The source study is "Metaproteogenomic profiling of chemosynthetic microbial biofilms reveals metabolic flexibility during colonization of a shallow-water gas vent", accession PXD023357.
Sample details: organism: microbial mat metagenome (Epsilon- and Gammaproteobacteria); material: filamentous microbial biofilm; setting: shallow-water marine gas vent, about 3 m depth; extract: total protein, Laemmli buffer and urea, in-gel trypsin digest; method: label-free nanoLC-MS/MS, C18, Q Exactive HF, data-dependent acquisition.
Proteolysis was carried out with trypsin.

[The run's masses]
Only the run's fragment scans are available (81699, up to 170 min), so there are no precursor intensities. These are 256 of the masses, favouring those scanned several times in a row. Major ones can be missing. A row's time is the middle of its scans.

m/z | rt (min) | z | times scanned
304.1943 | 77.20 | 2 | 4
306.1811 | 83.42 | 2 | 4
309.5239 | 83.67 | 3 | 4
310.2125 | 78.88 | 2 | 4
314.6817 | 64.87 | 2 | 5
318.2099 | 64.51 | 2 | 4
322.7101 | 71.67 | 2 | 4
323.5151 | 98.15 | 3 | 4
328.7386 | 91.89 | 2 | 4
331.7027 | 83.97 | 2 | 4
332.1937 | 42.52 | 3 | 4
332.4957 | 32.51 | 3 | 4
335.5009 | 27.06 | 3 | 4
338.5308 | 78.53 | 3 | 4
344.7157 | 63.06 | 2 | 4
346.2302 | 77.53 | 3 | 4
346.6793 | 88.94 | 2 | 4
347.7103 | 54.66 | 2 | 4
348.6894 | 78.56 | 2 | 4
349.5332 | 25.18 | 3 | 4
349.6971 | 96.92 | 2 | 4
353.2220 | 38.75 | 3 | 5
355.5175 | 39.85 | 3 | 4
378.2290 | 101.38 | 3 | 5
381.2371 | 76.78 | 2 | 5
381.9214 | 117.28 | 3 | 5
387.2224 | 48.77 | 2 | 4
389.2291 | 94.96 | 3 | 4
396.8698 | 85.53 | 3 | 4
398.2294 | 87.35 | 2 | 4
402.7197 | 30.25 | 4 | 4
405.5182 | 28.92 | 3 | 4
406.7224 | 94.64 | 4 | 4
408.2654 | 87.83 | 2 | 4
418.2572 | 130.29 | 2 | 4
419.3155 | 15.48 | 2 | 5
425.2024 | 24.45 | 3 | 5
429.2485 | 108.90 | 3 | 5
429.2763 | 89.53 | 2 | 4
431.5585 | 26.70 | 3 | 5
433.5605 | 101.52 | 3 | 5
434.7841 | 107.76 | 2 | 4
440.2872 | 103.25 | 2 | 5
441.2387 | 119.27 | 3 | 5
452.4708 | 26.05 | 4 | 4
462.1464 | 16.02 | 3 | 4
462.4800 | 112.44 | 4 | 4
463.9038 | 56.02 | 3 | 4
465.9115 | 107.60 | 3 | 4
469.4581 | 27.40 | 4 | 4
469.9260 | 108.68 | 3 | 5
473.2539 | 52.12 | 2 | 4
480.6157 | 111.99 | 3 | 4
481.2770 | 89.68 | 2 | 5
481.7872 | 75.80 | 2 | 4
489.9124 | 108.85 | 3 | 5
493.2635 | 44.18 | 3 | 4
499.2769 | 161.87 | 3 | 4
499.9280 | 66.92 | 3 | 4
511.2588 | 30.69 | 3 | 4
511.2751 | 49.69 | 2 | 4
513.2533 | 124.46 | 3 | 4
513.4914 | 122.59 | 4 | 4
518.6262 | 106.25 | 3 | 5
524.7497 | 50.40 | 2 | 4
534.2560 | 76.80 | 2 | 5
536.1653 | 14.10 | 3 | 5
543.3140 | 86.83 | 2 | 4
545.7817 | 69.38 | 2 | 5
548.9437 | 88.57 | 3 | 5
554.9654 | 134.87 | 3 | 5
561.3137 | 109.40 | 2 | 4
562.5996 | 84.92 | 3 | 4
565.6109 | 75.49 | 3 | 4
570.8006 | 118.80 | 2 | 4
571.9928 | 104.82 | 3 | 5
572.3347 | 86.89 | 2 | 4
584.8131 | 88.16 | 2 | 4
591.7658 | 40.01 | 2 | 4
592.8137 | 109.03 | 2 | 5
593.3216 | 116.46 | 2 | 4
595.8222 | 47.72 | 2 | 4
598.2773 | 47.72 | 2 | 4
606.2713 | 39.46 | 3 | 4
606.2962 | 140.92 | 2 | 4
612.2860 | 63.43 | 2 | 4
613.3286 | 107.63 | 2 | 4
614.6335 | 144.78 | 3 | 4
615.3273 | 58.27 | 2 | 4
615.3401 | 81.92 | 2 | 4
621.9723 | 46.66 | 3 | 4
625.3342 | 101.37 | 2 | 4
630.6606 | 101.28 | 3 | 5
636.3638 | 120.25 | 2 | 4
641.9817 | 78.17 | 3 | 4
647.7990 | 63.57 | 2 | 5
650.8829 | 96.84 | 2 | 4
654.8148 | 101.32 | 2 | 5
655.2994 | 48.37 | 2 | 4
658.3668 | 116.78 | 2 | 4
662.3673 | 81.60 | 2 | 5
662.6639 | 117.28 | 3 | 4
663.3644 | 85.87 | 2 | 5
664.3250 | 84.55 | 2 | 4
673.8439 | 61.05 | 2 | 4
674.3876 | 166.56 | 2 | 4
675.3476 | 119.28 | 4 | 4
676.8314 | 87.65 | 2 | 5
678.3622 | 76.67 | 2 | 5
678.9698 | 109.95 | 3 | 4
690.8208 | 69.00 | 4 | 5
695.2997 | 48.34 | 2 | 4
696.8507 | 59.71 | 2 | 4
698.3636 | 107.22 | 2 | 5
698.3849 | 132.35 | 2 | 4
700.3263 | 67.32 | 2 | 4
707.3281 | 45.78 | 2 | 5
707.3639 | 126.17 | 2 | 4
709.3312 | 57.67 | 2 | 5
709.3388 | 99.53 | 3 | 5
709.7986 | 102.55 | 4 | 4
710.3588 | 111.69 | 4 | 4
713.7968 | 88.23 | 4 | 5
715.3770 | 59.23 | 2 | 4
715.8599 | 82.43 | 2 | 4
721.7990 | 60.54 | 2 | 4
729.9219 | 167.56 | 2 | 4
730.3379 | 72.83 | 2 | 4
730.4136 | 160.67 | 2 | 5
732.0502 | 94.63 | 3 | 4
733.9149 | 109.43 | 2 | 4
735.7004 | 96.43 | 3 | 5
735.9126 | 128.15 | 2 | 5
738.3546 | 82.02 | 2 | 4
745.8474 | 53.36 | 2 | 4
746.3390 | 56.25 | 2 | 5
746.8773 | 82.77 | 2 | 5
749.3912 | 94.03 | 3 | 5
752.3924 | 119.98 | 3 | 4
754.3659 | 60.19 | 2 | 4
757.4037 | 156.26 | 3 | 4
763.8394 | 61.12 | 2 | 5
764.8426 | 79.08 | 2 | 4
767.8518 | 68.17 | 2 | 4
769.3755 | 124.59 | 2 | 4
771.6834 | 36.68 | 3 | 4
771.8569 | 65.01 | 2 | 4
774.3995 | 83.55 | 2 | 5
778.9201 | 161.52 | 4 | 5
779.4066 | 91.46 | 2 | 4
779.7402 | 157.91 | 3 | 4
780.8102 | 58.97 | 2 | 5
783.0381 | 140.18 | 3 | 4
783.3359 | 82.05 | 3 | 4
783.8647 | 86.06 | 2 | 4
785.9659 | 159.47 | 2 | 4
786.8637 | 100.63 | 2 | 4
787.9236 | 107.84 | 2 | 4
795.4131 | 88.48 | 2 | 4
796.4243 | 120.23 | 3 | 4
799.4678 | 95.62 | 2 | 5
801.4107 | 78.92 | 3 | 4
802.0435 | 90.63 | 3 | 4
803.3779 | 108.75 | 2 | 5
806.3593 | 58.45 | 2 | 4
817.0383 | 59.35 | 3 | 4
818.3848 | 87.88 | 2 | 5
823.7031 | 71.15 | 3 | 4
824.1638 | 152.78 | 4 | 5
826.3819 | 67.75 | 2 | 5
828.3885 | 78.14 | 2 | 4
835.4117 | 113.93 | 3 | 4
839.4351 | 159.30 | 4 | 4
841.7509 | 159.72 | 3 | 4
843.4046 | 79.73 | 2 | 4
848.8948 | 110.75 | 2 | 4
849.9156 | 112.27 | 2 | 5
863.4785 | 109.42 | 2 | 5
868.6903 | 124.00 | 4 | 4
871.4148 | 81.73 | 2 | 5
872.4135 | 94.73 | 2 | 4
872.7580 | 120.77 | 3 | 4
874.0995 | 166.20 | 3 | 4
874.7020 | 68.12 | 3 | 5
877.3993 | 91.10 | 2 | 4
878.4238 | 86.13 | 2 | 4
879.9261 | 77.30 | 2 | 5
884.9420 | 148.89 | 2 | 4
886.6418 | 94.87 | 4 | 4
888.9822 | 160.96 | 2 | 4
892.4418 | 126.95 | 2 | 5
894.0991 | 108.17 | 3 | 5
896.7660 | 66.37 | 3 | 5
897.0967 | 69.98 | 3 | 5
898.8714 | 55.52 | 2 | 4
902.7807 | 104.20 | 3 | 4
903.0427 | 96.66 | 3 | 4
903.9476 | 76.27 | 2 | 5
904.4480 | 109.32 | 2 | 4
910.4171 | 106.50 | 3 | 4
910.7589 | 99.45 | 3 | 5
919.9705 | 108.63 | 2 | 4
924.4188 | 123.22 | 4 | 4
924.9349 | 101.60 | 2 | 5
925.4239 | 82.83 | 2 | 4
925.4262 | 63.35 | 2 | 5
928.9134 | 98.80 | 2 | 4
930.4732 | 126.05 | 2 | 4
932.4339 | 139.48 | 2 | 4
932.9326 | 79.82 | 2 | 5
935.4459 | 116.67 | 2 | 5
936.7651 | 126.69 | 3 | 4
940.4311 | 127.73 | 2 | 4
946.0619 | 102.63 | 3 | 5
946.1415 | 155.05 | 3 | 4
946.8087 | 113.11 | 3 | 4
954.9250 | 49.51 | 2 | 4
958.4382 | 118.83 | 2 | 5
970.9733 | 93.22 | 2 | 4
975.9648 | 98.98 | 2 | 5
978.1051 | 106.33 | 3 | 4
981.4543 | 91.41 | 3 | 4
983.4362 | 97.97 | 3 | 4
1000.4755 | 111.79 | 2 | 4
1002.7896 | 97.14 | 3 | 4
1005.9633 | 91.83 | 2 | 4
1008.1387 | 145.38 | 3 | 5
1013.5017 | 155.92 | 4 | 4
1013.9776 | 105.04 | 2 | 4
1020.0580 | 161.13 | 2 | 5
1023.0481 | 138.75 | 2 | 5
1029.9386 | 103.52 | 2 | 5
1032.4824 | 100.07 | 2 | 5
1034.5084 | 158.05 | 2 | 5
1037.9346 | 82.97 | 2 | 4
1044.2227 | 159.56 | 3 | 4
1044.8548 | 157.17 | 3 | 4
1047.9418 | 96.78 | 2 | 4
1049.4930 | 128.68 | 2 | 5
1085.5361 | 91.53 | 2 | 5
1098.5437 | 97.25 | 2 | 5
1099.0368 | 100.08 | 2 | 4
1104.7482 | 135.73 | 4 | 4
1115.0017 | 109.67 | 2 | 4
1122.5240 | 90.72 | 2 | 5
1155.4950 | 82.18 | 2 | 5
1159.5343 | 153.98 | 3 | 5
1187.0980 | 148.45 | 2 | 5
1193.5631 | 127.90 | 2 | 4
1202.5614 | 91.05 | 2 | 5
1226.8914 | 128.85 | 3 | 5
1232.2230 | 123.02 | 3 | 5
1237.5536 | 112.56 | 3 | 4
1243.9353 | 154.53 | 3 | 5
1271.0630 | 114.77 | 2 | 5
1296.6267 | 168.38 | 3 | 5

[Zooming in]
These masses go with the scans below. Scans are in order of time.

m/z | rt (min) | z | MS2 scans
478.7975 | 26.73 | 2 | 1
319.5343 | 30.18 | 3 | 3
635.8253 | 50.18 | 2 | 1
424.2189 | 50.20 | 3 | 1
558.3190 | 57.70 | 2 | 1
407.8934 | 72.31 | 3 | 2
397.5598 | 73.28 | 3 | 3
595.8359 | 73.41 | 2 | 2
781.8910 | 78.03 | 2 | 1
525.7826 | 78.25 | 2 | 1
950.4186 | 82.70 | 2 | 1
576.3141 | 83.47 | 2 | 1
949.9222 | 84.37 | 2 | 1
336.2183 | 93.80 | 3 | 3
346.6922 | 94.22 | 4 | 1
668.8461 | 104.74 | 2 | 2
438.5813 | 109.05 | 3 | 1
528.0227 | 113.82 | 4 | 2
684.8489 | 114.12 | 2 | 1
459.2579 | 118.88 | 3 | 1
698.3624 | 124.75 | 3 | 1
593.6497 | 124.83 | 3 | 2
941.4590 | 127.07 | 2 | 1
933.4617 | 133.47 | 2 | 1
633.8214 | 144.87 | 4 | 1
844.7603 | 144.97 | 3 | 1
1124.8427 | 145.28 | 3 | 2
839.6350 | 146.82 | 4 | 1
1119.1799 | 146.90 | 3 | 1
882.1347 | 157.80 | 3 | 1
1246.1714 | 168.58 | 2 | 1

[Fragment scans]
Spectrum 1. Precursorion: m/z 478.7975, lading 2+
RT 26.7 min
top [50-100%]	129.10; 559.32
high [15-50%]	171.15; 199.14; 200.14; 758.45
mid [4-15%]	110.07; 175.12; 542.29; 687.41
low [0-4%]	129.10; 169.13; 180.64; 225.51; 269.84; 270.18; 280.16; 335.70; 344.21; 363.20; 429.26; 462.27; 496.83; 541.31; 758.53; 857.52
Peptide: VVAKPVSTR
Probability: 99%
Peak identities: [(559.32, "y5"), (758.45, "y7"), (171.15, "a2"), (200.14, "AK internal"), (199.14, "b2"), (687.41, "y6"), (542.29, "y5-17"), (175.12, "y1"), (280.16, "y5^2"), (344.21, "y6^2"), (335.70, "y6-17^2"), (857.52, "y8"), (270.18, "b3"), (429.26, "y8^2"), (462.27, "y4"), (363.20, "y3"), (541.31, "y5-18")]

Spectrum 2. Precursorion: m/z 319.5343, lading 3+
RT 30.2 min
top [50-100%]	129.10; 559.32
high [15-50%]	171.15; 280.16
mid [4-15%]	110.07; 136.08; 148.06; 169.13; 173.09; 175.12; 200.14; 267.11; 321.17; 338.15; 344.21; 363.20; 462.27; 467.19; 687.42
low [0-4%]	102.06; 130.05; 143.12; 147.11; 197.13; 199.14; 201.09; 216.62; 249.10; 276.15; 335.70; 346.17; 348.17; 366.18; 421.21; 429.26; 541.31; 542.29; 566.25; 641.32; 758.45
The same neutral mass as scan 1, at another charge, but 3 min later. Shared peaks include that scan's y3, y4, y5, y5^2, y6, y6^2, y7 and y8^2.
Peptide: VVAKPVSTR
Probability: 99%
Peak identities: [(559.32, "y5"), (171.15, "a2"), (280.16, "y5^2"), (200.14, "AK internal"), (363.20, "y3"), (175.12, "y1"), (462.27, "y4"), (344.21, "y6^2"), (169.13, "PV-28 internal"), (687.42, "y6"), (429.26, "y8^2"), (346.17, "y3-17"), (758.45, "y7"), (197.13, "PV internal"), (335.70, "y6-17^2"), (542.29, "y5-17"), (199.14, "b2"), (541.31, "y5-18")]

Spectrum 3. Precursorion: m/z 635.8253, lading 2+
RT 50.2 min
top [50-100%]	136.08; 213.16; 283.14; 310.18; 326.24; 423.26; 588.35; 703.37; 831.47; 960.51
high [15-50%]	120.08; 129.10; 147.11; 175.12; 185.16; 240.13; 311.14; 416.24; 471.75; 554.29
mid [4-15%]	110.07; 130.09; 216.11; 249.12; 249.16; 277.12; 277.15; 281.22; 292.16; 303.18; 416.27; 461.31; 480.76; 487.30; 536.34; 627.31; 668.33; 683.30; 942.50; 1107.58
Peptide: YFEKDTALQR
Probability: 99%
Peak identities: [(283.14, "a2"), (703.37, "y6"), (960.51, "y8"), (831.47, "y7"), (136.08, "imm Y"), (588.35, "y5"), (311.14, "b2"), (554.29, "y9^2"), (175.12, "y1"), (416.24, "y7^2"), (120.08, "imm F"), (471.75, "y8-18^2"), (487.30, "y4"), (480.76, "y8^2"), (1107.58, "y9"), (942.50, "y8-18"), (683.30, "b5"), (303.18, "y2"), (627.31, "precursor-17^2"), (249.12, "FE-28 internal"), (277.12, "FE internal")]

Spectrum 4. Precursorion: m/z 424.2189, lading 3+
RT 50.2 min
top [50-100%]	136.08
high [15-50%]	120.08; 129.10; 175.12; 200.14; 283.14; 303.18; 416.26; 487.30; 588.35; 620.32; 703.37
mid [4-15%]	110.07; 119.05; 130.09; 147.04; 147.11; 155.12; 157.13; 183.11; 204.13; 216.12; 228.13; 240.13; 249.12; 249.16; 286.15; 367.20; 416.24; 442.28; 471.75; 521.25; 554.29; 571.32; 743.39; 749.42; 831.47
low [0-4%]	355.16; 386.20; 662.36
The same neutral mass as scan 3, in a different charge state and at about the same time. Shared peaks include that scan's y1, y2, y4, y5, y6, y7, y7^2 and y9^2.
Peptide: YFEKDTALQR
Probability: 99%
Peak identities: [(136.08, "imm Y"), (703.37, "y6"), (120.08, "imm F"), (416.26, "y3"), (588.35, "y5"), (175.12, "y1"), (283.14, "a2"), (303.18, "y2"), (487.30, "y4"), (831.47, "y7"), (471.75, "y8-18^2"), (571.32, "y5-17"), (416.24, "y7^2"), (286.15, "y2-17"), (554.29, "y9^2")]

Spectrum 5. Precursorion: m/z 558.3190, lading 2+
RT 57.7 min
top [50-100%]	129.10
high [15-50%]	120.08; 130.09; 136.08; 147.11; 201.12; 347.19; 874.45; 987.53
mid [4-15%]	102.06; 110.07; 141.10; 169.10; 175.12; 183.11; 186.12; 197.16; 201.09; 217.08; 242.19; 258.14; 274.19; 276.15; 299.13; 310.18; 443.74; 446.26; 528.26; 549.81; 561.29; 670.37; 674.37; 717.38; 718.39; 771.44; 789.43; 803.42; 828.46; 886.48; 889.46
Peptide: unidentified

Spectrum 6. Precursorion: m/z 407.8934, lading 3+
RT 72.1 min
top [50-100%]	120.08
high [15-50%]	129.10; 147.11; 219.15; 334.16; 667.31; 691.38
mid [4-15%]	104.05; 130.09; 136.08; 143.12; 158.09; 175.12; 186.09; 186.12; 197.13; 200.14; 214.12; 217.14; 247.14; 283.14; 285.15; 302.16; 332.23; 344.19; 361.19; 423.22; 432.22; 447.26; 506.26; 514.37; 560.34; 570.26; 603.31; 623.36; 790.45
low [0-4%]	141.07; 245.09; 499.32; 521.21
Peptide: FVNAVMLDGKK
Probability: 99%
Peak identities: [(120.08, "imm F"), (219.15, "a2"), (129.10, "y1-18"), (691.38, "y6"), (147.11, "y1"), (158.09, "NA-28 internal"), (285.15, "VNA internal"), (560.34, "y5"), (447.26, "y4"), (332.23, "y3"), (790.45, "y7"), (361.19, "b3"), (432.22, "b4"), (186.09, "NA internal"), (186.12, "GK internal"), (130.09, "y1-17"), (104.05, "imm M"), (247.14, "b2"), (214.12, "VN internal")]

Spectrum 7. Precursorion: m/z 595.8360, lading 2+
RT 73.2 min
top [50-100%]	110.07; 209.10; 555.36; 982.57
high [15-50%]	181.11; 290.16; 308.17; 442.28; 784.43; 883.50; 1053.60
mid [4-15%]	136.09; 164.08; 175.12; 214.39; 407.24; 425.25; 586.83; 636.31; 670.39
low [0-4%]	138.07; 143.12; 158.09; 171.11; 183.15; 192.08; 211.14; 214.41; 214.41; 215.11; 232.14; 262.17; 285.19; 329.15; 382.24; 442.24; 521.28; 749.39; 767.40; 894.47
Peptide: HAVVNDLPLGR
Probability: 99%
Peak identities: [(209.10, "b2"), (110.07, "imm H"), (982.57, "y9"), (555.36, "y5"), (181.11, "a2"), (883.50, "y8"), (1053.60, "y10"), (290.16, "b3-18"), (784.43, "y7"), (308.17, "b3"), (442.28, "y4"), (425.25, "y4-17"), (175.12, "y1"), (586.83, "precursor-18^2"), (407.24, "b4"), (670.39, "y6"), (636.31, "b6"), (232.14, "y2"), (211.14, "LP internal"), (158.09, "y1-17"), (329.15, "VND internal"), (183.15, "LP-28 internal"), (749.39, "b7"), (143.12, "AV-28 internal"), (767.40, "y7-17"), (171.11, "AV internal"), (521.28, "b5"), (215.11, "y2-17")]

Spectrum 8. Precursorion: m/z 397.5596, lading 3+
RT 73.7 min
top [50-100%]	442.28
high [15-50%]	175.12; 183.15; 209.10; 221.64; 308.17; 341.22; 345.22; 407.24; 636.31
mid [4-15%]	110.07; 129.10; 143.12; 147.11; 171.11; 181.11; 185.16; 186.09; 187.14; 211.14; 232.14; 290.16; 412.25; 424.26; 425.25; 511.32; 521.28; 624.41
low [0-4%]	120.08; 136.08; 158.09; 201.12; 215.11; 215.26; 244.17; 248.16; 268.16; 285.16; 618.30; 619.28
Same neutral mass as scan 7, at another charge and at about the same time. The peaks in common include that scan's b2, b3, b4, b5, b6, y1, y2 and y4.
Peptide: HAVVNDLPLGR
Probability: 99%
Peak identities: [(442.28, "y4"), (636.31, "b6"), (209.10, "b2"), (308.17, "b3"), (221.64, "y4^2"), (345.22, "y3"), (407.24, "b4"), (183.15, "LP-28 internal"), (175.12, "y1"), (290.16, "b3-18"), (521.28, "b5"), (143.12, "AV-28 internal"), (110.07, "imm H"), (232.14, "y2"), (211.14, "LP internal"), (181.11, "a2"), (424.26, "y4-18"), (425.25, "y4-17"), (171.11, "AV internal"), (158.09, "y1-17"), (619.28, "b6-17"), (215.11, "y2-17"), (268.16, "PLG internal"), (618.30, "b6-18")]

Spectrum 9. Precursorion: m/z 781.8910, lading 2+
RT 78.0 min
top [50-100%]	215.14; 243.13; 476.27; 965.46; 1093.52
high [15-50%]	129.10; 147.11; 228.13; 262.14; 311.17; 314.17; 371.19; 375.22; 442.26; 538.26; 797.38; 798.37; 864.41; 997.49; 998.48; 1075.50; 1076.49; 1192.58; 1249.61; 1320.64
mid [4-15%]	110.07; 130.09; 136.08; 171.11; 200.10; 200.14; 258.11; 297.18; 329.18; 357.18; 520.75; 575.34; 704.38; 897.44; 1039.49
Peptide: LEAGVQTC[Carbamidomethyl]EVTLDK
Probability: 99%
Peak identities: [(243.13, "b2"), (965.46, "y8"), (215.14, "a2"), (1093.52, "y9"), (476.27, "y4"), (1320.64, "y12"), (1076.49, "y9-17"), (129.10, "y1-18"), (1249.61, "y11"), (228.13, "VQ internal"), (864.41, "y7"), (262.14, "y2"), (147.11, "y1"), (371.19, "b4"), (538.26, "y9-18^2"), (314.17, "b3"), (1075.50, "y9-18"), (375.22, "y3"), (311.17, "VQT-18 internal"), (1192.58, "y10"), (704.38, "y6"), (575.34, "y5"), (200.14, "VQ-28 internal"), (258.11, "EAG internal"), (357.18, "EAGV internal"), (130.09, "y1-17"), (329.18, "VQT internal")]

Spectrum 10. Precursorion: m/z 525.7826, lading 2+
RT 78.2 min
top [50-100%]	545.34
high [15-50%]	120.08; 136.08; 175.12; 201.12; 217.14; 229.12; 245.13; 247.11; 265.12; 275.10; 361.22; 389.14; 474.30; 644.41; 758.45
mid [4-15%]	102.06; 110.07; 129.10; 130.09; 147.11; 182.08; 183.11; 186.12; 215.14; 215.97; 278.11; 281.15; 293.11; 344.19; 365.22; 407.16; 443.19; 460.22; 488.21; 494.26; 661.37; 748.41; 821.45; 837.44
Peptide: VEEVVEFAK selected as M+1
Probability: 80%
Peak identities: [(201.12, "a2"), (120.08, "imm F"), (229.12, "b2"), (147.11, "y1"), (129.10, "y1-18"), (130.09, "y1-17"), (365.22, "y3"), (494.26, "y4"), (102.06, "imm E")]

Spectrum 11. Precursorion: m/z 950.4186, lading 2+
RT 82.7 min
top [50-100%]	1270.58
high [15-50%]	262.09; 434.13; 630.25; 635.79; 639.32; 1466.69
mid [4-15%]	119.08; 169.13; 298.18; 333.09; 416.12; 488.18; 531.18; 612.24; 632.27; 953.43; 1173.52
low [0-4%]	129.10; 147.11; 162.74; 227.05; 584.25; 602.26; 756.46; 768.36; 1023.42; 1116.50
Peptide: not identified

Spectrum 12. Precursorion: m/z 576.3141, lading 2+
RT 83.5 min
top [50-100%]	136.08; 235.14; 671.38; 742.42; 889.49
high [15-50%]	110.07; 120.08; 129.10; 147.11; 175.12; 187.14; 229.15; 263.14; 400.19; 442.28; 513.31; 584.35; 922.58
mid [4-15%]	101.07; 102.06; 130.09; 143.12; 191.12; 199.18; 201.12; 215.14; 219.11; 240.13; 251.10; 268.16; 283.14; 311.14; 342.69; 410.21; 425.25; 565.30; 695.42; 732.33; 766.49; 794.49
Peptide: VYFASAAPAVR
Probability: 99%
Peak identities: [(136.08, "imm Y"), (889.49, "y9"), (235.14, "a2"), (671.38, "y7"), (742.42, "y8"), (120.08, "imm F"), (263.14, "b2"), (175.12, "y1"), (513.31, "y5"), (442.28, "y4"), (584.35, "y6"), (425.25, "y4-17"), (191.12, "FA-28 internal"), (283.14, "YF-28 internal"), (311.14, "YF internal"), (268.16, "PAV internal"), (219.11, "FA internal"), (410.21, "b3"), (240.13, "AAP internal")]

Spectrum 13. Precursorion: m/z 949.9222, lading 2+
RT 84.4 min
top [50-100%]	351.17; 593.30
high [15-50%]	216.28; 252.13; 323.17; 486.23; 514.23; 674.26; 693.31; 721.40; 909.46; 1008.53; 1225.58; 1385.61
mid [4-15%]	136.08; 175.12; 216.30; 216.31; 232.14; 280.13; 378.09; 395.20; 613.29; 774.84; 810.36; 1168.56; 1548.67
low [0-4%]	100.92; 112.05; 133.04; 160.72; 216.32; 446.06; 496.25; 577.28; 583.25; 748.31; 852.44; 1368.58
Peptide: [Gln->pyro-Glu]-QPAAYC[Carbamidomethyl]GC[Carbamidomethyl]VGMKPTYGR
Probability: 99%
Peak identities: [(593.30, "y5"), (351.17, "b4"), (1385.61, "y12"), (909.46, "y8"), (514.23, "b5"), (1225.58, "y11"), (323.17, "a4"), (721.40, "y6"), (1008.53, "y9"), (252.13, "a3"), (693.31, "y12^2"), (674.26, "b6"), (486.23, "a5"), (774.84, "y13^2"), (1548.67, "y13"), (1168.56, "y10"), (613.29, "y11^2"), (232.14, "y2"), (395.20, "y3"), (378.09, "C[Carbamidomethyl]GC[Carbamidomethyl] internal"), (175.12, "y1"), (810.36, "y14^2"), (280.13, "b3"), (136.08, "imm Y"), (496.25, "y4"), (1368.58, "y12-17"), (852.44, "y7"), (133.04, "imm C(cam)")]

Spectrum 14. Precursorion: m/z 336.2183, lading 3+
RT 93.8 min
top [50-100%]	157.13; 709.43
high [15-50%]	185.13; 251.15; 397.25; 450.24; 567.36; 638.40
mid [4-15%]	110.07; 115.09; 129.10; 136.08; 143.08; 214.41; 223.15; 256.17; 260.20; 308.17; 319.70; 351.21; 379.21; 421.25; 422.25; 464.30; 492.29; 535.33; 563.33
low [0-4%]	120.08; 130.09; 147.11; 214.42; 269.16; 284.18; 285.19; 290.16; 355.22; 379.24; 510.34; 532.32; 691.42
Peptide: LAIAAGIHLK
Probability: 99%
Peak identities: [(157.13, "a2"), (709.43, "y7"), (185.13, "b2"), (638.40, "y6"), (567.36, "y5"), (397.25, "y3"), (251.15, "IH internal"), (379.21, "AGIH internal"), (308.17, "GIH internal"), (110.07, "imm H"), (115.09, "AA-28 internal"), (260.20, "y2"), (223.15, "IH-28 internal"), (319.70, "y6^2"), (256.17, "AIA internal"), (143.08, "AA internal"), (421.25, "GIHL internal"), (129.10, "y1-18"), (147.11, "y1"), (130.09, "y1-17"), (510.34, "y4"), (284.18, "y5^2"), (355.22, "y7^2"), (379.24, "y3-18")]

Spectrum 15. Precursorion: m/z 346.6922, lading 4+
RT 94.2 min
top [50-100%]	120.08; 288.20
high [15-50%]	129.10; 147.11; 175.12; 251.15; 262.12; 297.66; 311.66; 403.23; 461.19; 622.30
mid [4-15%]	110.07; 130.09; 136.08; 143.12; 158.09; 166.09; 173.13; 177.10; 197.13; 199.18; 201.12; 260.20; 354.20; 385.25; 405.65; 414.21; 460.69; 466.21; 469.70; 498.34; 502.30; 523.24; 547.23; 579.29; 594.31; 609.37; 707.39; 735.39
Peptide: RDHGGVIFVDLR
Probability: 75%
Runners-up: RDHGGVLFVDLR, 25%
The I/L forms fit the peaks equally well.
Peak identities (first sequence): [(120.08, "imm F"), (288.20, "y2"), (622.30, "b6"), (175.12, "y1"), (403.23, "y3"), (311.66, "b6^2"), (262.12, "b5^2"), (735.39, "b7"), (110.07, "imm H"), (594.31, "a6"), (523.24, "b5"), (707.39, "a7"), (158.09, "y1-17"), (502.30, "y4")]

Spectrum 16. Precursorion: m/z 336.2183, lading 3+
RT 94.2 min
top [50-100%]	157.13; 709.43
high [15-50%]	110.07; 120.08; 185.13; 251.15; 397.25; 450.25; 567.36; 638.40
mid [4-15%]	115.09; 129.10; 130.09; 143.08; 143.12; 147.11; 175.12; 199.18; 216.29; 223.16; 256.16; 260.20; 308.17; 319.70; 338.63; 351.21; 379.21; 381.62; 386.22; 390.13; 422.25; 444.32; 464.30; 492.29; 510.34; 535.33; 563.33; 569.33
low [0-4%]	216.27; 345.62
Same precursor as scan 14 and at about the same time. Recurring here: scan 14's y1, y2, y3, y4, y5, y6, y6^2 and y7.
Peptide: LAIAAGIHLK
Probability: 99%
Peak identities: [(157.13, "a2"), (709.43, "y7"), (185.13, "b2"), (638.40, "y6"), (567.36, "y5"), (397.25, "y3"), (251.15, "IH internal"), (110.07, "imm H"), (147.11, "y1"), (129.10, "y1-18"), (308.17, "GIH internal"), (379.21, "AGIH internal"), (260.20, "y2"), (115.09, "AA-28 internal"), (143.08, "AA internal"), (319.70, "y6^2"), (130.09, "y1-17"), (223.16, "IH-28 internal"), (510.34, "y4"), (256.16, "AIA internal")]

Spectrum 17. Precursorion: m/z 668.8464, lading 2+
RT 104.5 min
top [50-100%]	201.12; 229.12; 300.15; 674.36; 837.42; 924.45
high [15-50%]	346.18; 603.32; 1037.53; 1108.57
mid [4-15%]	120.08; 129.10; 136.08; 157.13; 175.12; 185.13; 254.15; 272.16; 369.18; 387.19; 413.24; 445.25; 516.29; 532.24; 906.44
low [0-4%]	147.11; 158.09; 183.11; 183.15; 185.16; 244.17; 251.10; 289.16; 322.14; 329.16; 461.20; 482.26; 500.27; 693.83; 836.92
Peptide: no confident match

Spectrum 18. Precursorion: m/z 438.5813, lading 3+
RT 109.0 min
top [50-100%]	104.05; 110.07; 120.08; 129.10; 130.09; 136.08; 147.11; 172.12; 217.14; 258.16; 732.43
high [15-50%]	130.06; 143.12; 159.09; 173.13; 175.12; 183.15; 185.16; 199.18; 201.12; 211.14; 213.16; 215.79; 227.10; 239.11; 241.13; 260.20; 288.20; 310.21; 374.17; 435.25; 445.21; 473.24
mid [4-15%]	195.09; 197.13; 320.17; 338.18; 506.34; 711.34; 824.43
Peptide: MLVTHPEFVLK
Probability: 99%
Peak identities: [(217.14, "a2"), (732.43, "y6"), (120.08, "imm F"), (110.07, "imm H"), (129.10, "y1-18"), (147.11, "y1"), (104.05, "imm M"), (130.09, "y1-17"), (185.16, "LV-28 internal"), (239.11, "TH internal"), (435.25, "y7^2"), (374.17, "PEF internal"), (260.20, "y2"), (473.24, "PEFV internal"), (173.13, "VT-28 internal"), (201.12, "VT internal"), (227.10, "PE internal"), (213.16, "LV internal"), (338.18, "VTH internal"), (320.17, "VTH-18 internal"), (506.34, "y4")]

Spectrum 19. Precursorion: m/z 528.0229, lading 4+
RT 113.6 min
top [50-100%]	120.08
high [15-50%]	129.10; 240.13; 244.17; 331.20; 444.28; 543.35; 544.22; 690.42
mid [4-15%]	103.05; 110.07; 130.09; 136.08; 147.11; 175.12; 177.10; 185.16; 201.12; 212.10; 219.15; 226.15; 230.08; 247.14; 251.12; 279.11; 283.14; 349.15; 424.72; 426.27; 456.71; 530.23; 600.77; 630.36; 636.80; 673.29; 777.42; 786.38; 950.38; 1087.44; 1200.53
Peptide: EKPKGDGAM[Oxidation]IN[Deamidated]GGFFVLSPK
Probability: 75%
Peak identities: [(120.08, "imm F"), (244.17, "y2"), (129.10, "y1-18"), (543.35, "y5"), (444.28, "y4"), (690.42, "y6"), (331.20, "y3"), (240.13, "b2-18"), (147.11, "y1"), (219.15, "FV-28 internal"), (426.27, "y4-18"), (226.15, "y2-18"), (456.71, "b9-18^2"), (130.09, "y1-17"), (247.14, "FV internal"), (636.80, "b13^2"), (201.12, "LS internal"), (230.08, "GDG internal")]

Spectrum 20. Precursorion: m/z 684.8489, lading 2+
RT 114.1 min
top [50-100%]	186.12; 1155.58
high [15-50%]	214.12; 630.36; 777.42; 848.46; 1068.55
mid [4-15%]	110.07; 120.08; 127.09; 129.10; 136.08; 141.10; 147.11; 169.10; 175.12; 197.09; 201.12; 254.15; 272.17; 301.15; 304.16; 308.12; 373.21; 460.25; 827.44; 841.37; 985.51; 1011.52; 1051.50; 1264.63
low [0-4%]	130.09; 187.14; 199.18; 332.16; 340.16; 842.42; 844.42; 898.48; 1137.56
Peptide: NVSGYAFGLGVER
Probability: 99%
Peak identities: [(1155.58, "y11"), (186.12, "a2"), (848.46, "y8"), (1068.55, "y10"), (777.42, "y7"), (214.12, "b2"), (630.36, "y6"), (136.08, "imm Y"), (1011.52, "y9"), (175.12, "y1"), (460.25, "y4"), (308.12, "SGY internal"), (120.08, "imm F"), (301.15, "b3"), (304.16, "y2"), (197.09, "b2-17"), (340.16, "b4-18"), (1137.56, "y11-18")]

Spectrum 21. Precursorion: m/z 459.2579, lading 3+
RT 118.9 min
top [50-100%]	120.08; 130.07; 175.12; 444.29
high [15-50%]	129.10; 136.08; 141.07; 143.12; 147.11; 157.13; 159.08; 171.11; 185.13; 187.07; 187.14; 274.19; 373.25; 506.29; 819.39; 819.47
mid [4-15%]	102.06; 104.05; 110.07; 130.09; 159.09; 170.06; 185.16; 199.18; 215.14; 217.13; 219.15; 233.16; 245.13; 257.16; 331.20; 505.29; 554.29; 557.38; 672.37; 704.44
Peptide: GELEKDFIAVVR
Probability: 99%
Peak identities: [(444.29, "y4"), (120.08, "imm F"), (175.12, "y1"), (143.12, "AV-28 internal"), (373.25, "y3"), (157.13, "IA-28 internal"), (274.19, "y2"), (159.08, "a2"), (819.39, "b7"), (187.07, "b2"), (171.11, "AV internal"), (819.47, "y7"), (185.13, "IA internal"), (257.16, "y2-17"), (557.38, "y5"), (704.44, "y6"), (102.06, "imm E")]

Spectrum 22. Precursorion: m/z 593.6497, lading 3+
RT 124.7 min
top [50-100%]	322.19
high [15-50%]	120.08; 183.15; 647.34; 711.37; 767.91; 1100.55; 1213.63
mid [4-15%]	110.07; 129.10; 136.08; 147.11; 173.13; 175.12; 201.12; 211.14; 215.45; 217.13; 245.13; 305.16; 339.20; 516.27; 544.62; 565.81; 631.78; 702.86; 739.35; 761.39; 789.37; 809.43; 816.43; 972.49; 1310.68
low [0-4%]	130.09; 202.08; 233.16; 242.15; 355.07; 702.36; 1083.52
Peptide: FPIQYVNRPNLDFR
Probability: 99%
Peak identities: [(322.19, "y2"), (711.37, "y11^2"), (120.08, "imm F"), (183.15, "PI-28 internal"), (767.91, "y12^2"), (647.34, "y10^2"), (217.13, "a2"), (175.12, "y1"), (245.13, "b2"), (211.14, "PI internal"), (702.86, "y11-17^2"), (816.43, "y13^2"), (761.39, "y6"), (339.20, "PIQ internal"), (136.08, "imm Y"), (565.81, "y9^2"), (305.16, "y2-17"), (516.27, "y8^2"), (544.62, "y13^3"), (242.15, "IQ internal"), (702.36, "y11-18^2")]

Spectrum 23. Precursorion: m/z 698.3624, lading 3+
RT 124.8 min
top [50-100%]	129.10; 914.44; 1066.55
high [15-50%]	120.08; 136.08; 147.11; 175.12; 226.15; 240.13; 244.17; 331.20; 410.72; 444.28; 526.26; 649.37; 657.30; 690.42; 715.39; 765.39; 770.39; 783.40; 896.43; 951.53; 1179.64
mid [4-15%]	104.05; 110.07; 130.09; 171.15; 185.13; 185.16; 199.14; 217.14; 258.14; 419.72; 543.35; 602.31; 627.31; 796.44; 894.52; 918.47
Peptide: EKPKGDGAMIN[Deamidated]GGFFVLSPK
Probability: 99%
Peak identities: [(1066.55, "y10"), (129.10, "y1-18"), (914.44, "b9"), (120.08, "imm F"), (240.13, "b2-18"), (331.20, "y3"), (244.17, "y2"), (896.43, "b9-18"), (690.42, "y6"), (765.39, "b8-18"), (951.53, "y9"), (526.26, "PKGDGA internal"), (783.40, "b8"), (147.11, "y1"), (1179.64, "y11"), (226.15, "y2-18"), (444.28, "y4"), (104.05, "imm M"), (918.47, "y18^2"), (543.35, "y5"), (130.09, "y1-17"), (258.14, "b2")]

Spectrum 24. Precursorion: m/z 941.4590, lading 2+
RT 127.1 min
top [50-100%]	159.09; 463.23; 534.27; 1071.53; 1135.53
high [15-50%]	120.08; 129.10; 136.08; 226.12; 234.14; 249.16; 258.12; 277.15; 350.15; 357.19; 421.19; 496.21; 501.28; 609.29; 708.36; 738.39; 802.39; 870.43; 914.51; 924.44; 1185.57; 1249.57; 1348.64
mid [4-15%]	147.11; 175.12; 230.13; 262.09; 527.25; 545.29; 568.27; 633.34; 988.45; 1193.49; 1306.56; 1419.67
Peptide: LYWAVNPNTDVIM[Oxidation]DSK
Probability: 99%
Peak identities: [(159.09, "imm W"), (1135.53, "y10"), (534.27, "b4"), (463.23, "b3"), (1071.53, "y10-64"), (1249.57, "y11"), (258.12, "WA internal"), (249.16, "a2"), (277.15, "b2"), (421.19, "YWA internal"), (136.08, "imm Y"), (1185.57, "y11-64"), (496.21, "y4"), (609.29, "y5"), (357.19, "WAV internal"), (350.15, "YW internal"), (924.44, "y8"), (1348.64, "y12"), (129.10, "y1-18"), (234.14, "y2"), (708.36, "y6"), (633.34, "b5"), (568.27, "y10^2"), (1419.67, "y13"), (230.13, "WA-28 internal"), (545.29, "y5-64"), (147.11, "y1"), (527.25, "PNTDV internal")]

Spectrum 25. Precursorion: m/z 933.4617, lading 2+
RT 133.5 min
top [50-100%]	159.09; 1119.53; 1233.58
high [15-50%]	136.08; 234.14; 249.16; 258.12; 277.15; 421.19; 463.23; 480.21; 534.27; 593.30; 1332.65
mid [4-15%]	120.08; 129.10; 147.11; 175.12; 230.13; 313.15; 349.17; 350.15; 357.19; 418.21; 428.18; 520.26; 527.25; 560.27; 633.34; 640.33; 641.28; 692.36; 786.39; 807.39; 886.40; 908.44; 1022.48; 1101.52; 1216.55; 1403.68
Relative to scan 24, the neutral mass is about 15.99 Da lighter. Shared peaks include that scan's b2, b3, b4, b5, y1 and y2. Moved by the same mass: scan 24's y4 to 480.21, y5 to 593.30, y6 to 692.36, y8 to 908.44, y10 to 1119.53.
Peptide: LYWAVNPNTDVIMDSK
Probability: 99%
Peak identities: [(1119.53, "y10"), (159.09, "imm W"), (1233.58, "y11"), (534.27, "b4"), (463.23, "b3"), (258.12, "WA internal"), (593.30, "y5"), (277.15, "b2"), (249.16, "a2"), (136.08, "imm Y"), (421.19, "YWA internal"), (480.21, "y4"), (1332.65, "y12"), (234.14, "y2"), (527.25, "PNTDV internal"), (357.19, "WAV internal"), (692.36, "y6"), (1403.68, "y13"), (350.15, "YW internal"), (349.17, "y3"), (129.10, "y1-18"), (428.18, "PNTD internal"), (640.33, "PNTDVI internal"), (147.11, "y1"), (908.44, "y8"), (633.34, "b5"), (1022.48, "y9"), (1216.55, "y11-17"), (807.39, "y7"), (560.27, "y10^2"), (230.13, "WA-28 internal"), (1101.52, "y10-18"), (520.26, "YWAV internal"), (313.15, "PNT internal")]

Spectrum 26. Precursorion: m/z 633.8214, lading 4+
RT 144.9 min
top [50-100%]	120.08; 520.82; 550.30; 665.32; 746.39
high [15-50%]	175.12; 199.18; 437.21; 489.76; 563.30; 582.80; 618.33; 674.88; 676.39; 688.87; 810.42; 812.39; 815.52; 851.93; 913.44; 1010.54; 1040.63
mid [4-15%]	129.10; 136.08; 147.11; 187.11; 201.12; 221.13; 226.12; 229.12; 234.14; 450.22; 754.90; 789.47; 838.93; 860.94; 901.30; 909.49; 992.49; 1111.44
Peptide: IDRPGARPDWVLDQTFDLFDR
Probability: 99%
Peak identities: [(746.39, "b13^2"), (665.32, "y5"), (120.08, "imm F"), (550.30, "y4"), (489.76, "b9^2"), (812.39, "y6"), (688.87, "b12^2"), (437.21, "y3"), (810.42, "b14^2"), (175.12, "y1"), (582.80, "b10^2"), (851.93, "b15-18^2"), (913.44, "y7"), (226.12, "PGA internal"), (860.94, "b15^2"), (229.12, "b2"), (201.12, "a2")]

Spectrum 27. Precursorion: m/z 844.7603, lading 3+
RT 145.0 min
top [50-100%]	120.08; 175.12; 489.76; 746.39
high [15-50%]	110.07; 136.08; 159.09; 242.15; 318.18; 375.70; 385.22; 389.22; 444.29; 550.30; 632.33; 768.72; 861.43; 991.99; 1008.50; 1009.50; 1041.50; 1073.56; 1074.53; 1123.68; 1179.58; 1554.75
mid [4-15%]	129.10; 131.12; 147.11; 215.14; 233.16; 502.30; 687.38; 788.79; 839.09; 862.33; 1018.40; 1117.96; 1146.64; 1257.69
The same neutral mass as scan 26, in a different charge state and at about the same time. Recurring here: that scan's b9^2, b13^2, y1 and y4.
Peptide: IDRPGARPDWVLDQTFDLFDR
Probability: 90%
Peak identities: [(489.76, "b9^2"), (120.08, "imm F"), (746.39, "b13^2"), (175.12, "y1"), (768.72, "y19^3"), (550.30, "y4"), (991.99, "b17^2"), (1041.50, "y8"), (1074.53, "y18^2"), (1554.75, "y12"), (1179.58, "b20^2"), (385.22, "b3"), (632.33, "b11^2"), (159.09, "imm W"), (839.09, "precursor-17^3")]

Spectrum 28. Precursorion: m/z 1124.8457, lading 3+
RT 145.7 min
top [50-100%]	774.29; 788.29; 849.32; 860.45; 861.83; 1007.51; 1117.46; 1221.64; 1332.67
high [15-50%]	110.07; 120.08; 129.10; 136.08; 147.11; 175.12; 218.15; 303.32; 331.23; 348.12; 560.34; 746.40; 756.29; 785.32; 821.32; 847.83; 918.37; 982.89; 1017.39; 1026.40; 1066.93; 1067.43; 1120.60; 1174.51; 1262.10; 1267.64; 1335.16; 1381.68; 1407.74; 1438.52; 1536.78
Peptide: M[Oxidation]GNEYTHPDDFDHFIESVTLFNGETQLAK selected as M+1
Probability: 98%
Peak identities: [(1221.64, "y11"), (1007.51, "y9"), (788.29, "b13^2"), (861.83, "b14^2"), (1117.46, "b19-18^2"), (860.45, "y8"), (849.32, "b7"), (1407.74, "y13"), (1120.60, "y10"), (1067.43, "b18-17^2"), (129.10, "y1-18"), (918.37, "b15^2"), (982.89, "b16^2"), (110.07, "imm H"), (120.08, "imm F"), (147.11, "y1"), (1438.52, "b12"), (136.08, "imm Y"), (746.40, "y7"), (560.34, "y5"), (1536.78, "y14"), (1262.10, "y22^2"), (1026.40, "b17^2"), (785.32, "b7-64"), (218.15, "y2"), (331.23, "y3"), (1066.93, "b18-18^2"), (821.32, "a7")]

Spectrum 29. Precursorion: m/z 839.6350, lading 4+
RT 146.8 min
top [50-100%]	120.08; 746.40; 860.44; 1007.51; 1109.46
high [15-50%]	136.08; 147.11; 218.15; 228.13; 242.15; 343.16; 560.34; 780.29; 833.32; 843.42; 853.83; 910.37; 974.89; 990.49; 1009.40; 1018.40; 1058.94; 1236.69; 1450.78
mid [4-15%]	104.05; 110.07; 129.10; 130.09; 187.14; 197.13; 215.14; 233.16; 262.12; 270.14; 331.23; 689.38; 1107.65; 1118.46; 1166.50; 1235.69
Peptide: MGNEYTHPDDFDHFIESVTLFNGETQLAK
Probability: 99%
Peak identities: [(120.08, "imm F"), (860.44, "y8"), (1109.46, "b19-18^2"), (746.40, "y7"), (1007.51, "y9"), (1009.40, "b17-18^2"), (974.89, "b16^2"), (853.83, "b14^2"), (560.34, "y5"), (910.37, "b15^2"), (147.11, "y1"), (990.49, "y9-17"), (1018.40, "b17^2"), (780.29, "b13^2"), (1058.94, "b18-18^2"), (833.32, "b7"), (242.15, "QL internal"), (136.08, "imm Y"), (218.15, "y2"), (843.42, "y8-17"), (187.14, "TL-28 internal"), (110.07, "imm H"), (1118.46, "b19^2"), (331.23, "y3"), (104.05, "imm M"), (689.38, "y6"), (129.10, "y1-18"), (1166.50, "b20-17^2"), (262.12, "FN internal"), (130.09, "y1-17"), (215.14, "TL internal"), (197.13, "TL-18 internal")]

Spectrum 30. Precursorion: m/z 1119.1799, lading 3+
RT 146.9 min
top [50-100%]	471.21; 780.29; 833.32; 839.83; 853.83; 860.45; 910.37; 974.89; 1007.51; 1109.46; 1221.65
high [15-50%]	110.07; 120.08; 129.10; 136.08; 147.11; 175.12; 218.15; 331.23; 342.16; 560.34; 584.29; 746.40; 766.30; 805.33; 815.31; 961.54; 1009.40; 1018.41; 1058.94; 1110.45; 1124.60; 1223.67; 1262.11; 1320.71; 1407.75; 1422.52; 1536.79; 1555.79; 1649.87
Same neutral mass as scan 29, in a different charge state and at about the same time. Recurring here: scan 29's b17^2, y1, y2, y3, y5, y7, y8 and y9.
Peptide: MGNEYTHPDDFDHFIESVTLFNGETQLAK
Probability: 99%
Peak identities: [(780.29, "b13^2"), (853.83, "b14^2"), (1221.65, "y11"), (1007.51, "y9"), (974.89, "b16^2"), (833.32, "b7"), (1109.46, "b19-18^2"), (860.45, "y8"), (910.37, "b15^2"), (1009.40, "b17-18^2"), (110.07, "imm H"), (1536.79, "y14"), (1018.41, "b17^2"), (746.40, "y7"), (1422.52, "b12"), (129.10, "y1-18"), (1407.75, "y13"), (120.08, "imm F"), (1058.94, "b18-18^2"), (560.34, "y5"), (147.11, "y1"), (1320.71, "y12"), (1262.11, "y22^2"), (218.15, "y2"), (815.31, "b7-18"), (805.33, "a7"), (1649.87, "y15"), (136.08, "imm Y"), (331.23, "y3")]

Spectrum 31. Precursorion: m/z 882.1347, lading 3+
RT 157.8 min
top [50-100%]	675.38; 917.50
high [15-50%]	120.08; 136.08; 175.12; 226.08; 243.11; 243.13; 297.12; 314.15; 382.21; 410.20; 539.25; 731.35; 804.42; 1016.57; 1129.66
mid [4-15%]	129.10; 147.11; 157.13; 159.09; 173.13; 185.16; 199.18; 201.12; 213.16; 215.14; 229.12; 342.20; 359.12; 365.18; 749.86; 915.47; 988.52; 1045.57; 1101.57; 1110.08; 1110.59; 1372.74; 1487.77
Peptide: QNAIELLDLFDNEIVLEPSSTKR
Probability: 99%
Peak identities: [(675.38, "y6"), (917.50, "y8"), (804.42, "y7"), (1016.57, "y9"), (120.08, "imm F"), (314.15, "b3"), (297.12, "b3-17"), (410.20, "b4-17"), (175.12, "y1"), (243.13, "IE internal"), (243.11, "b2"), (1129.66, "y10"), (226.08, "b2-17"), (539.25, "b5-17"), (185.16, "IV-28 internal"), (988.52, "y17^2"), (215.14, "IE-28 internal"), (229.12, "LD internal"), (342.20, "LLD internal"), (201.12, "LD-28 internal"), (213.16, "IV internal"), (1372.74, "y12"), (1487.77, "y13"), (359.12, "DNE internal")]

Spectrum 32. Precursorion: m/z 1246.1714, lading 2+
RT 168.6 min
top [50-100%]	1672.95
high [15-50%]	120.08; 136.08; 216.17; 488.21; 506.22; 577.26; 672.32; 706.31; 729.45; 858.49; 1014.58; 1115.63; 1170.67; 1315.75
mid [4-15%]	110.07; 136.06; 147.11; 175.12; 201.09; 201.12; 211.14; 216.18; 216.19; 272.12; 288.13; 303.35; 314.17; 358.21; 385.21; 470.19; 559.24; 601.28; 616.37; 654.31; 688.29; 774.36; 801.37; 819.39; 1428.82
Peptide: AFSAEAELPFISITGVELLQLDK
Probability: 99%
Peak identities: [(1672.95, "y15"), (1315.75, "y12"), (706.31, "b7"), (1115.63, "y10"), (488.21, "b5-18"), (729.45, "y6"), (120.08, "imm F"), (858.49, "y7"), (577.26, "b6"), (506.22, "b5"), (1014.58, "y9"), (201.09, "AE internal"), (819.39, "b8"), (314.17, "AEL internal"), (211.14, "LP internal"), (358.21, "LPF internal"), (272.12, "AEA internal"), (147.11, "y1"), (616.37, "y5"), (688.29, "b7-18"), (288.13, "b3-18"), (1428.82, "y13"), (801.37, "b8-18"), (201.12, "IS internal")]

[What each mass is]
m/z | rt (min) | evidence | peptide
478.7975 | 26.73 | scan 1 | VVAKPVSTR
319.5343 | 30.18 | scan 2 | VVAKPVSTR
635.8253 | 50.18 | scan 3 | YFEKDTALQR
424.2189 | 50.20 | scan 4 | YFEKDTALQR
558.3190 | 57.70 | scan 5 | unknown
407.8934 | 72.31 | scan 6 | FVNAVMLDGKK
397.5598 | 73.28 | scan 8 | HAVVNDLPLGR
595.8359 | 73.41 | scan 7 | HAVVNDLPLGR
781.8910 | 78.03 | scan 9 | LEAGVQTC[Carbamidomethyl]EVTLDK
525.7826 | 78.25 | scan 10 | VEEVVEFAK selected as M+1 (uncertain)
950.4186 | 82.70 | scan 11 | unknown
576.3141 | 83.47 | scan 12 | VYFASAAPAVR
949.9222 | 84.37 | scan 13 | [Gln->pyro-Glu]-QPAAYC[Carbamidomethyl]GC[Carbamidomethyl]VGMKPTYGR
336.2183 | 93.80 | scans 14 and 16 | LAIAAGIHLK
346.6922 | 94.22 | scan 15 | RDHGGVIFVDLR (I or L uncertain)
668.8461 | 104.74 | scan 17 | unknown
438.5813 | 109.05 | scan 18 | MLVTHPEFVLK
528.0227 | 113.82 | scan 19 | EKPKGDGAM[Oxidation]IN[Deamidated]GGFFVLSPK (uncertain)
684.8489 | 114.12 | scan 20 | NVSGYAFGLGVER
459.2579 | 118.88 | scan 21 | GELEKDFIAVVR
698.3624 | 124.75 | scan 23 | EKPKGDGAMIN[Deamidated]GGFFVLSPK
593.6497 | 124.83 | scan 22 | FPIQYVNRPNLDFR
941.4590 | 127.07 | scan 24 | LYWAVNPNTDVIM[Oxidation]DSK
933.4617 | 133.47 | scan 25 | LYWAVNPNTDVIMDSK
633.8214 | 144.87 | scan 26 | IDRPGARPDWVLDQTFDLFDR
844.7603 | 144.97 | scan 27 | IDRPGARPDWVLDQTFDLFDR
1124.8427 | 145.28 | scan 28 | M[Oxidation]GNEYTHPDDFDHFIESVTLFNGETQLAK selected as M+1
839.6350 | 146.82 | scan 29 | MGNEYTHPDDFDHFIESVTLFNGETQLAK
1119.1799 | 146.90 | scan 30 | MGNEYTHPDDFDHFIESVTLFNGETQLAK
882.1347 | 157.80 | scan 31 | QNAIELLDLFDNEIVLEPSSTKR
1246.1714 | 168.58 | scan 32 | AFSAEAELPFISITGVELLQLDK